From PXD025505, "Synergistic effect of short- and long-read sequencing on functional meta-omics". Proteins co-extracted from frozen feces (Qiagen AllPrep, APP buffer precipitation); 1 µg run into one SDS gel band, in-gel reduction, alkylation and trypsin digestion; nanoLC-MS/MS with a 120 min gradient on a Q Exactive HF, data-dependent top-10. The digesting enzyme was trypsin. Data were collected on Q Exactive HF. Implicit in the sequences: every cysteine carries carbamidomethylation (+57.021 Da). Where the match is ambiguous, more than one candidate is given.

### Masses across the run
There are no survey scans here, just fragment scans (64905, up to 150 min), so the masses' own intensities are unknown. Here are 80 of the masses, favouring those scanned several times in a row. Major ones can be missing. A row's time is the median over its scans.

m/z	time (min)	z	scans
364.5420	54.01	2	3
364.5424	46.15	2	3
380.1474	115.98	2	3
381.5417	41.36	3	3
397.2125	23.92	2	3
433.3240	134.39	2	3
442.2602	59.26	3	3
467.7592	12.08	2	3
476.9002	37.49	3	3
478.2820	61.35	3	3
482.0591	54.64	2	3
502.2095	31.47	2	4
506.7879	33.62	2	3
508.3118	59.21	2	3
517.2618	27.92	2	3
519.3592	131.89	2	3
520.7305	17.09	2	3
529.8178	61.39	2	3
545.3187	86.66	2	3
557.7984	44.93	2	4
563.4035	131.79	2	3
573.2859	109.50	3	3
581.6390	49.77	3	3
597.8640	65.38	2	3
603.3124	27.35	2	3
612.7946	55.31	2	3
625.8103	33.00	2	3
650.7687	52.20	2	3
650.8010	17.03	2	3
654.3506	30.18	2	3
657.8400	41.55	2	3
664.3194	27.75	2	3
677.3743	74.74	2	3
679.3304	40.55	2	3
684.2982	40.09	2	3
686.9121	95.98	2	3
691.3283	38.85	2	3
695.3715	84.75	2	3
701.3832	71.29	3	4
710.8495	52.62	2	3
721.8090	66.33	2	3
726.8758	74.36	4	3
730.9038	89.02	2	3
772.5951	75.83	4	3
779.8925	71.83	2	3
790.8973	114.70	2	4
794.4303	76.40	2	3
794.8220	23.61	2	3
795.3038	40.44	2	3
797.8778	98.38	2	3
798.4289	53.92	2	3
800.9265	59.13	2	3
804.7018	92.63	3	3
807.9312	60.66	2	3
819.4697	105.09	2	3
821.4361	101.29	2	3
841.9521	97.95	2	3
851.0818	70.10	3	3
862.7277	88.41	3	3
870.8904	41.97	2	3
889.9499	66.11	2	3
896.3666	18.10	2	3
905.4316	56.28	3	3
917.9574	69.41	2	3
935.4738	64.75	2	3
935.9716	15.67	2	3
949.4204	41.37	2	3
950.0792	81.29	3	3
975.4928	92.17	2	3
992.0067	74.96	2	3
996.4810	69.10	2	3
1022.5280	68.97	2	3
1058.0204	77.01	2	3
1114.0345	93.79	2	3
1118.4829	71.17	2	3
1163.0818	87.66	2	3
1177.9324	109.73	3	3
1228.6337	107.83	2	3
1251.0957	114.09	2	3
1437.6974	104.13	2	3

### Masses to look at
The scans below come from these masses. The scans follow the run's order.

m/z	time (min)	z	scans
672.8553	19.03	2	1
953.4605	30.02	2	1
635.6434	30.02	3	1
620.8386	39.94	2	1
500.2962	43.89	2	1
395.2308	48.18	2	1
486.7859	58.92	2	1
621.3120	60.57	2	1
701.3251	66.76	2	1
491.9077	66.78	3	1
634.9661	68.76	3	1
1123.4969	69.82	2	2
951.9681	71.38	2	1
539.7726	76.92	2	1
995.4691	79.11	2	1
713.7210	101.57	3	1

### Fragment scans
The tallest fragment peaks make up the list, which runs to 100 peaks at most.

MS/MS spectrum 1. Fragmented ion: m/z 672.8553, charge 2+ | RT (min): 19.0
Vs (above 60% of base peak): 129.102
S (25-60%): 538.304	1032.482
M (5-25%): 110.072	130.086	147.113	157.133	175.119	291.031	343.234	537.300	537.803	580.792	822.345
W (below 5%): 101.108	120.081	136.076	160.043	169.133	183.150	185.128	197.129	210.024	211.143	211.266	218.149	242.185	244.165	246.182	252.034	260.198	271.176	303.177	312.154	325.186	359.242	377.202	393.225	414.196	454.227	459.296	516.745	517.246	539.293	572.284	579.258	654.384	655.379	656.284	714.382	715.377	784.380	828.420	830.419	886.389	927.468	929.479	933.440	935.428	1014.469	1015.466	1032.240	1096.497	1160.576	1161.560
Putative peptide: AIKPLNESDTEK
Reliability: good
Labelled peaks:
129.102	y1-H2O
1032.482	y9
147.113	y1
580.792	y10++
157.133	a2
822.345	y7
130.086	y1-NH3
377.202	y3
579.258	y5
935.428	y8
656.284	PLNESD internal
517.246	y9++ 13C
516.745	y9++
1160.576	y10
185.128	b2
572.284	y10-NH3++
1014.469	y9-H2O
325.186	PLN internal
454.227	PLNE internal
101.108	imm. K

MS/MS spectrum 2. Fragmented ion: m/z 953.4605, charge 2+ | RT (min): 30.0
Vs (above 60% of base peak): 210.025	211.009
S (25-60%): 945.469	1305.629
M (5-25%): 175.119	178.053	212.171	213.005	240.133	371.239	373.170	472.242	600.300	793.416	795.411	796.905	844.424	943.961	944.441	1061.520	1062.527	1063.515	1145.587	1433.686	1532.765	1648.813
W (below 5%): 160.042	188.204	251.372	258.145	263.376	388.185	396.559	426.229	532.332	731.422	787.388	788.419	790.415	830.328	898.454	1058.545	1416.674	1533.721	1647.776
Putative peptide: KEDVQCSITGNSTNPVR with an M+1 precursor
Reliability: firm
Labelled peaks:
945.469	y9
1305.629	y12
1433.686	y13
1145.587	y11
371.239	y3
844.424	y8
944.441	precursor-NH3++
373.170	b3
175.119	y1
472.242	b4
240.133	b2-H2O
600.300	b5
943.961	precursor-H2O++
1532.765	y14
1647.776	y15
1416.674	y13-NH3
1058.545	y10
830.328	b7-NH3
258.145	b2

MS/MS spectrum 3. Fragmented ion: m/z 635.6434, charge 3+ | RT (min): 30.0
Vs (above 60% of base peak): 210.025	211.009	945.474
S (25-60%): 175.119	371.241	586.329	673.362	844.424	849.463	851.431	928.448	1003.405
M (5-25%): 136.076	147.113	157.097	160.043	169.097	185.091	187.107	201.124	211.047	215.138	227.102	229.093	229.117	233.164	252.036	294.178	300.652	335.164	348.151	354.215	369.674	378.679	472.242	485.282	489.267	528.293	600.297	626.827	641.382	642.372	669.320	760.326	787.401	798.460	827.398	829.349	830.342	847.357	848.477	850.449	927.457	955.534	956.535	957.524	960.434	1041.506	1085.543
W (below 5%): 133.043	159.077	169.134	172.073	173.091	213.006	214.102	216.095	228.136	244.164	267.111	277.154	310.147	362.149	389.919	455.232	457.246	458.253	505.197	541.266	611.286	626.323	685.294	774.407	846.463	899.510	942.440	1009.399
Putative peptide: KEDVQCSITGNSTNPVR
Reliability: firm
Labelled peaks:
945.474	y9
844.424	y8
175.119	y1
673.362	y6
586.329	y5
371.241	y3
928.448	y9-NH3
485.282	y4
787.401	y7
600.297	b5
827.398	y8-NH3
847.357	b7
829.349	b7-H2O
960.434	b8
300.652	b5++
354.215	y3-NH3
472.242	b4
927.457	y9-H2O
760.326	b6
830.342	b7-NH3
942.440	b8-H2O
133.043	imm. C(cam)

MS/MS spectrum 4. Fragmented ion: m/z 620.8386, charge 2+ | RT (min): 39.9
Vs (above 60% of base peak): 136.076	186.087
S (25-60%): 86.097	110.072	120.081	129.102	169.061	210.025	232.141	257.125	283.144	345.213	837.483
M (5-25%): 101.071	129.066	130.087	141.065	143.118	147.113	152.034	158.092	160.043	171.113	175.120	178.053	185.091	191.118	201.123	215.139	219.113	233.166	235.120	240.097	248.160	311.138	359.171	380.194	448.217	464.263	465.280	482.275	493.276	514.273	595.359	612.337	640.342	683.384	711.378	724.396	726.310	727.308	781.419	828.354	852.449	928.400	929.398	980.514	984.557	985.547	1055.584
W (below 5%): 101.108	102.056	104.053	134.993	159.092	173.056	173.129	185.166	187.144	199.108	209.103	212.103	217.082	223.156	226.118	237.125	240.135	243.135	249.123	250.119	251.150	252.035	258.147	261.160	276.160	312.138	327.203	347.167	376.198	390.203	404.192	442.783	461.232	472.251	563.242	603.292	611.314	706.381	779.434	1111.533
Putative peptide: GQAFLELHPTK
Reliability: firm
Labelled peaks:
186.087	b2
345.213	y3
120.081	imm. F
129.102	y1-H2O
257.125	b3
86.097	imm. L/I
110.072	imm. H
837.483	y7
169.061	b2-NH3
147.113	y1
724.396	y6
1055.584	y9
984.557	y8
482.275	y4
380.194	ELH internal
464.263	y4-H2O
235.120	HP internal
595.359	y5
130.087	y1-NH3
248.160	y2
191.118	AF-CO internal
215.139	LE-CO internal
493.276	LELH internal
219.113	AF internal
158.092	a2
101.071	imm. Q
171.113	PT-CO internal
240.097	b3-NH3
233.166	FL-CO internal
404.192	b4
251.150	LH internal
199.108	PT internal
243.135	LE internal
261.160	FL internal
101.108	imm. K
223.156	LH-CO internal
390.203	FLE internal
376.198	a4
102.056	imm. E
706.381	y6-H2O
327.203	y3-H2O

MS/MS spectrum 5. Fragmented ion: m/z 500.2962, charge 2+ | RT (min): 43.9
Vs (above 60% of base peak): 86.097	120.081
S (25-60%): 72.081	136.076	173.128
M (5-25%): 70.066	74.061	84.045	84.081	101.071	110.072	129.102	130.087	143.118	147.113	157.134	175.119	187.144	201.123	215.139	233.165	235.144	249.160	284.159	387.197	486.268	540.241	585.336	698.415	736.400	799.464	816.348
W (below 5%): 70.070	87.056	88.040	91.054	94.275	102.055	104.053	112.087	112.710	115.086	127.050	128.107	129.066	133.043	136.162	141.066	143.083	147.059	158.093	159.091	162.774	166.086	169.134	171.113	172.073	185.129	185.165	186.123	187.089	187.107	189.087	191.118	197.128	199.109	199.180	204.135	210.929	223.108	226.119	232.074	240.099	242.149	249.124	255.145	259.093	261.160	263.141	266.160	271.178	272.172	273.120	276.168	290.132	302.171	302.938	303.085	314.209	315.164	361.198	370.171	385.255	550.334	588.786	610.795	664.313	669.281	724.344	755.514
Putative peptide: TVTIVVPDR
Reliability: firm
Labelled peaks:
86.097	imm. L/I
173.128	a2
72.081	imm. V
70.066	imm. P
585.336	y5
175.119	y1
201.123	b2
799.464	y7
187.144	TI-CO internal
387.197	y3
215.139	TI internal
486.268	y4
74.061	a1
284.159	b3-H2O
698.415	y6
169.134	VP-CO internal
302.171	b3
370.171	y3-NH3
158.093	y1-NH3
197.128	VP internal
314.209	VTI internal
273.120	y2-NH3
112.087	imm. R-NH3
88.040	imm. D

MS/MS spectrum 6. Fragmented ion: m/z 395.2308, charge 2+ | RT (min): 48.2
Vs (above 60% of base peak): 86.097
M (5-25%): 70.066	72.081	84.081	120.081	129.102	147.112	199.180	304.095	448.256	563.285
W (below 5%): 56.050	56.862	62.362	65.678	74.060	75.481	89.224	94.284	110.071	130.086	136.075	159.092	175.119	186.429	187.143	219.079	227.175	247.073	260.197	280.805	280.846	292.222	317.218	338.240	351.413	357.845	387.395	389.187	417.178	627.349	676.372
Putative peptide: LLDMGIK
Reliability: good
Labelled peaks:
86.097	imm. L/I
199.180	a2
563.285	y5
129.102	y1-H2O
147.112	y1
448.256	y4
304.095	DMG internal
84.081	imm. K-NH3
317.218	y3
260.197	y2
130.086	y1-NH3
417.178	LDMG internal
676.372	y6
227.175	b2
219.079	DM-CO internal
247.073	DM internal

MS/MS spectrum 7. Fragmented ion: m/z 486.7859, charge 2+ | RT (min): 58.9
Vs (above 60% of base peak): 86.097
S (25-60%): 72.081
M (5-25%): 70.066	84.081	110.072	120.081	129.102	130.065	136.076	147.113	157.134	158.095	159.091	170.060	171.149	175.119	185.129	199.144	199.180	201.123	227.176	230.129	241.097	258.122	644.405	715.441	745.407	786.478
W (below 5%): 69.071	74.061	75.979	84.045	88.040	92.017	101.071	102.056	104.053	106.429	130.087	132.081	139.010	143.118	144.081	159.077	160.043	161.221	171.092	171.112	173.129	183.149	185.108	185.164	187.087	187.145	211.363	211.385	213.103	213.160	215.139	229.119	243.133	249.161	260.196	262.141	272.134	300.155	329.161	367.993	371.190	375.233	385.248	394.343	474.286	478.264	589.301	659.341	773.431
Putative peptide: WAAGVLLSR
Reliability: firm
Labelled peaks:
86.097	imm. L/I
72.081	imm. V
199.180	LL-CO internal
159.091	imm. W
715.441	y7
201.123	LS internal
175.119	y1
230.129	a2
644.405	y6
786.478	y8
258.122	b2
227.176	LL internal
185.164	VL-CO internal
375.233	y3
213.160	VL internal
173.129	LS-CO internal
329.161	b3
478.264	precursor-NH3++

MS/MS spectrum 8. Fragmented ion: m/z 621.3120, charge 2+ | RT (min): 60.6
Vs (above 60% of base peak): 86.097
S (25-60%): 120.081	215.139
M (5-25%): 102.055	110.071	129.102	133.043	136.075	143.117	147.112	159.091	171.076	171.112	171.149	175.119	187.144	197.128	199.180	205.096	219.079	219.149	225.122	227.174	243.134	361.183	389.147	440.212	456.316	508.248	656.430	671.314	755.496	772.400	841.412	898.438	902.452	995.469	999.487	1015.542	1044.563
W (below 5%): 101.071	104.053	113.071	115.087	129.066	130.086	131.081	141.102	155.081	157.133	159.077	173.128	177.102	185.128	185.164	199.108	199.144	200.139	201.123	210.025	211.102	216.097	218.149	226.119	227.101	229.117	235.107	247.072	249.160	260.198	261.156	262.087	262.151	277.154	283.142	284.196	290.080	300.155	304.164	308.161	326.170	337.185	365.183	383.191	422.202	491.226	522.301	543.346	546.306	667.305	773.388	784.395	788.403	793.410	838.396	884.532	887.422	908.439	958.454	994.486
Putative peptide: ELTGGLYFGER
Reliability: firm
Labelled peaks:
86.097	imm. L/I
215.139	a2
120.081	imm. F
999.487	y9
136.075	imm. Y
898.438	y8
671.314	y5
175.119	y1
508.248	y4
143.117	GL-CO internal
841.412	y7
243.134	b2
102.055	a1
440.212	b5-H2O
361.183	y3
205.096	FG internal
225.122	b2-H2O
171.112	GL internal
784.395	y6
216.097	TGG internal
177.102	FG-CO internal
304.164	y2
249.160	LY-CO internal
159.077	TG internal
491.226	y4-NH3
277.154	LY internal
383.191	b4-H2O
326.170	b3-H2O
131.081	TG-CO internal

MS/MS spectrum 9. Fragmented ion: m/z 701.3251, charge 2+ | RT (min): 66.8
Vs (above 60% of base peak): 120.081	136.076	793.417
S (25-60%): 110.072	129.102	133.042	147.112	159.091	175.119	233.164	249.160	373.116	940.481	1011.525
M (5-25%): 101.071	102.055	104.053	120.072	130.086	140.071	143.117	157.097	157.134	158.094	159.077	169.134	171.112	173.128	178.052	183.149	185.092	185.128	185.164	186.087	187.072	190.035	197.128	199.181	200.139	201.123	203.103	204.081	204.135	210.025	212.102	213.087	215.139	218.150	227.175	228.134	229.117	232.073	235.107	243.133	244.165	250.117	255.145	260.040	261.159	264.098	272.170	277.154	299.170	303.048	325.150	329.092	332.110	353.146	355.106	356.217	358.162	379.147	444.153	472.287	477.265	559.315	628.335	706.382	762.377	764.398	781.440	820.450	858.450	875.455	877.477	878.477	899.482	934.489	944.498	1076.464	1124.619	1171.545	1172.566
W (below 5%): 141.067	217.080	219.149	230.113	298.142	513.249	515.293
Putative peptide: ETCAFSFSSLPR
Reliability: firm
Labelled peaks:
120.081	imm. F
793.417	y7
940.481	y8
133.042	imm. C(cam)
1011.525	y9
373.116	b3-H2O
175.119	y1
272.170	y2
706.382	y6
559.315	y5
444.153	b4-H2O
102.055	a1
213.087	b2-H2O
1171.545	y10
472.287	y4
203.103	a2
255.145	y2-NH3
158.094	y1-NH3

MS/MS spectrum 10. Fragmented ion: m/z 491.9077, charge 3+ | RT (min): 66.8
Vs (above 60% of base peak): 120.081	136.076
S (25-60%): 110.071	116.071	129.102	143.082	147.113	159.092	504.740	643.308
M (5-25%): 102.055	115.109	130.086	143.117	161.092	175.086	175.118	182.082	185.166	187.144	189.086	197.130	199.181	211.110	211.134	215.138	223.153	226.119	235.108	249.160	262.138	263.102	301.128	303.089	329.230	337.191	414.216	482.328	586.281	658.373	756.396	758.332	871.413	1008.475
Putative peptide: STIYHIDFSFDK with an M+1 precursor
Reliability: firm
Labelled peaks:
120.081	imm. F
136.076	imm. Y
110.071	imm. H
129.102	y1-H2O
504.740	y8++
147.113	y1
643.308	y5
130.086	y1-NH3
187.144	TI-CO internal
215.138	TI internal
235.108	FS internal
1008.475	y8
301.128	YH internal
871.413	y7
263.102	DF internal
758.332	y6
161.092	a2
189.086	b2
262.138	y2

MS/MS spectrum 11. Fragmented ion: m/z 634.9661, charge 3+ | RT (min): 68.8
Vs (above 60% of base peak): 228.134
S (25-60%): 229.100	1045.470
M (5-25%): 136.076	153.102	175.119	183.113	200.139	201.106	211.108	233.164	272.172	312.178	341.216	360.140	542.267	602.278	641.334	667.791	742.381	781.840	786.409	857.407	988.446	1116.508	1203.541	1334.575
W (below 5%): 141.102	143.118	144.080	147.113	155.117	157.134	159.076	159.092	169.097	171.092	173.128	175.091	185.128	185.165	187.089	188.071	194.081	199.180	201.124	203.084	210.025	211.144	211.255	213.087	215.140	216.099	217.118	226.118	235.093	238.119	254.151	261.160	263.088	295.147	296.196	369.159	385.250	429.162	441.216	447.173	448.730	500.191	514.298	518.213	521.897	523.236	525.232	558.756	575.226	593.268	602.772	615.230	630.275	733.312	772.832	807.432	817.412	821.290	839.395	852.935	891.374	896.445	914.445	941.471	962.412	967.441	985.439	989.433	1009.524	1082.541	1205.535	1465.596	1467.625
Putative peptide: LNIPMMSAGMDTVTEHR
Reliability: firm
Labelled peaks:
228.134	b2
229.100	PM internal
1045.470	y9
201.106	PM-CO internal
1203.541	y11
211.108	b2-NH3
183.113	TV-H2O internal
1334.575	y12
200.139	a2
542.267	y4
857.407	y7
312.178	y2
742.381	y6
1116.508	y10
175.119	y1
781.840	y14++
360.140	PMM internal
641.334	y5
667.791	y12++
988.446	y8
341.216	b3
602.278	y11++
441.216	y3
447.173	PMMS internal
733.312	y13++
173.128	TV-CO internal
575.226	PMMSAG internal
558.756	y10++
201.124	TV internal
216.099	SAG internal
211.144	IP internal
523.236	y9++
159.076	SA internal
525.232	y4-NH3
772.832	y14-H2O++
263.088	MM internal
235.093	MM-CO internal
839.395	y7-H2O
593.268	y11-H2O++
295.147	y2-NH3

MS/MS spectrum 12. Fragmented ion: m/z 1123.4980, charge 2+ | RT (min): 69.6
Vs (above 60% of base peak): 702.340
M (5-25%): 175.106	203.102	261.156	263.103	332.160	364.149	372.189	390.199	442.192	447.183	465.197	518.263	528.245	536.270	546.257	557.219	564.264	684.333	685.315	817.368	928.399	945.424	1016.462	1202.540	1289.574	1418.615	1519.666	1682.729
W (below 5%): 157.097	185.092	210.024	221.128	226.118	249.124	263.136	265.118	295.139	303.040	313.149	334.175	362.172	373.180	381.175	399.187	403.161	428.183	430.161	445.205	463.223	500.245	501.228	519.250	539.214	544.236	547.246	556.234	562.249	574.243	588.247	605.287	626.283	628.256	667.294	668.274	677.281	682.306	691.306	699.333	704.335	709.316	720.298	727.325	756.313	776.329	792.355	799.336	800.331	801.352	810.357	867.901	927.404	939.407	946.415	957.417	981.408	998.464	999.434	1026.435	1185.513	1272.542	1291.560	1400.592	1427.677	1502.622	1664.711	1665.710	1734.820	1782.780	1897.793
Putative peptide: TTFDVYTESWAQDPSQENK
Reliability: firm
Labelled peaks:
702.340	y6
1016.462	y9
465.197	b4
1289.574	y11
817.368	y7
1682.729	y14
1519.666	y13
203.102	b2
1202.540	y10
1418.615	y12
546.257	b5-H2O
928.399	y8-NH3
685.315	y6-NH3
364.149	TFD internal
945.424	y8
564.264	b5
263.103	FD internal
684.333	y6-H2O
447.183	b4-H2O
261.156	y2
372.189	y3-H2O
332.160	b3-H2O
390.199	y3
175.106	a2
536.270	a5
442.192	PSQE internal
556.234	PSQEN internal
501.228	y4-NH3
605.287	y5
185.092	b2-H2O
362.172	FDV internal
727.325	b6
709.316	b6-H2O
313.149	PSQ internal
265.118	YT internal
1665.710	y14-NH3
810.357	b7-H2O
1400.592	y12-H2O
500.245	y4-H2O
999.434	y9-NH3
1664.711	y14-H2O
403.161	ESW internal
221.128	TF-CO internal
939.407	b8-H2O
1272.542	y11-NH3
957.417	b8
1185.513	y10-NH3
249.124	TF internal
1502.622	y13-NH3
699.333	a6
1026.435	b9-H2O
295.139	PSQ-H2O internal

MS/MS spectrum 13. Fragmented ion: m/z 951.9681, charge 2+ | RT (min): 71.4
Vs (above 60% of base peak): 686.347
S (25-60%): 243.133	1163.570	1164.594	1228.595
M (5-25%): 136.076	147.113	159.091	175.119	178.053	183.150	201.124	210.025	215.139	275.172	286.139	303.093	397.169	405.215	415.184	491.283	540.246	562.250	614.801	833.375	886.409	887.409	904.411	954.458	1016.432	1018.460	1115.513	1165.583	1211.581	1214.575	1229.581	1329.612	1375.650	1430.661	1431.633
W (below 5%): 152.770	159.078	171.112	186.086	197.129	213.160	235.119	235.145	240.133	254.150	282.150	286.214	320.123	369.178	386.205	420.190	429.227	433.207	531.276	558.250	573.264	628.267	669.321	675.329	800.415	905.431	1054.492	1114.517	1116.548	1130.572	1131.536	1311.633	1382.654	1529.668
Putative peptide: LEIGDFPINAM(ox)PGQEQK
Reliability: firm
Labelled peaks:
686.347	y6
1164.594	y11-CH4SO
1228.595	y11
243.133	b2
215.139	a2
1018.460	y9
286.139	IGD internal
833.375	y7
1375.650	y12
954.458	y9-CH4SO
614.801	y11++
904.411	y8
887.409	y8-NH3
886.409	y8-H2O
147.113	y1
415.184	EIGD internal
1211.581	y11-NH3
275.172	y2
669.321	y6-NH3
433.207	IGDF internal
171.112	IG internal
320.123	GDF internal
1131.536	y10
386.205	y3-H2O
675.329	b6
1114.517	y10-NH3
186.086	NA internal

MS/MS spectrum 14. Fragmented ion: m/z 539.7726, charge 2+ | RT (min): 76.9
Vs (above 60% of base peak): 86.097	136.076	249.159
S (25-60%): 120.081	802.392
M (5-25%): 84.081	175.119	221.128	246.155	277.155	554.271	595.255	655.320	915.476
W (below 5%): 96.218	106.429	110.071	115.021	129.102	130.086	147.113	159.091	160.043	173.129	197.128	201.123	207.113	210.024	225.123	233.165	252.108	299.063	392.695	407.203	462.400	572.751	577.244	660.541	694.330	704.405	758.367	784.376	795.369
Putative peptide: YLFTFTMR
Reliability: firm
Labelled peaks:
86.097	imm. L/I
136.076	imm. Y
249.159	a2
802.392	y6
120.081	imm. F
655.320	y5
277.155	b2
175.119	y1
554.271	y4
915.476	y7
407.203	y3
784.376	y6-H2O
392.695	y6-H2O++

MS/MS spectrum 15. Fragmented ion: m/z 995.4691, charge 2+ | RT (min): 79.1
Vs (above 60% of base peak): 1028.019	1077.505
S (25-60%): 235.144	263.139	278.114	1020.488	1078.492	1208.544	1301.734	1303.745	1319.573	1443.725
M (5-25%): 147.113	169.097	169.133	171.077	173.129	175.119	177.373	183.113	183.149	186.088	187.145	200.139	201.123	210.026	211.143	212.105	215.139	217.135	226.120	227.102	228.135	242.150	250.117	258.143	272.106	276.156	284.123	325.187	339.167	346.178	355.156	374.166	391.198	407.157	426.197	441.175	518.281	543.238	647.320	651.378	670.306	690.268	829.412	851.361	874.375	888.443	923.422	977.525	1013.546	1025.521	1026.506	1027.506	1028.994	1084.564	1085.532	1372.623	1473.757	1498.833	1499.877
Putative peptide: VYYNLQMGPEFEEIEK with an M+1 precursor
Reliability: good
Also possible: VYYN(deam)LQMGPEFEEIEK (speculative)
A deamidated peptide is hard to tell from a heavier isotope of the unmodified one.
Labelled peaks for the leading candidate:
1077.505	y9
263.139	b2
235.144	a2
1208.544	y10
1319.573	y11-NH3
1020.488	y8
147.113	y1
518.281	y4
441.175	YYN internal
647.320	y5
276.156	y2
391.198	YNL internal
923.422	y7
426.197	b3
258.143	y2-H2O
284.123	GPE internal

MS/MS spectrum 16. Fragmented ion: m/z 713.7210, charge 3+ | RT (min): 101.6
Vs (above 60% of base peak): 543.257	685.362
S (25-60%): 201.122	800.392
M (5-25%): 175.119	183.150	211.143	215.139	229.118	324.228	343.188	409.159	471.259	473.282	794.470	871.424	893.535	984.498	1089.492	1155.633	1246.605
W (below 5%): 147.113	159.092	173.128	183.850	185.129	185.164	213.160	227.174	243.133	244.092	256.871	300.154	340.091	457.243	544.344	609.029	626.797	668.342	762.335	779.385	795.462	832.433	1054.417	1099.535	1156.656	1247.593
Putative peptide: DNKLPILVFDLADPDNIAR
Reliability: firm
Labelled peaks:
685.362	y6
800.392	y7
201.122	DL-CO internal
871.424	y8
473.282	y4
794.470	b7
175.119	y1
893.535	b8
1155.633	b10
183.150	LP-CO internal
984.498	y9
211.143	LP internal
324.228	LPI internal
343.188	y6++
229.118	DL internal
1246.605	y11
471.259	b4
668.342	y6-NH3
300.154	DLA internal
1099.535	y10
227.174	IL internal
185.164	LV-CO internal
213.160	LV internal
185.129	LA internal

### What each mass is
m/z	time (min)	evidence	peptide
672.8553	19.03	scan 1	AIKPLNESDTEK
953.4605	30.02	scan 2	KEDVQCSITGNSTNPVR with an M+1 precursor
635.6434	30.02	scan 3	KEDVQCSITGNSTNPVR
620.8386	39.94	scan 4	GQAFLELHPTK
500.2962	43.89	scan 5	TVTIVVPDR
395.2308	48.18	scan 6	LLDMGIK
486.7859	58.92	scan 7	WAAGVLLSR
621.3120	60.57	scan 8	ELTGGLYFGER
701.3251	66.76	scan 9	ETCAFSFSSLPR
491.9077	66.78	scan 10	STIYHIDFSFDK with an M+1 precursor
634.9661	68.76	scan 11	LNIPMMSAGMDTVTEHR
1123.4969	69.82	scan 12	TTFDVYTESWAQDPSQENK
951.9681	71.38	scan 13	LEIGDFPINAM(ox)PGQEQK
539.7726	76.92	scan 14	YLFTFTMR
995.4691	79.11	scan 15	VYYNLQMGPEFEEIEK with an M+1 precursor
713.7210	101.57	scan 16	DNKLPILVFDLADPDNIAR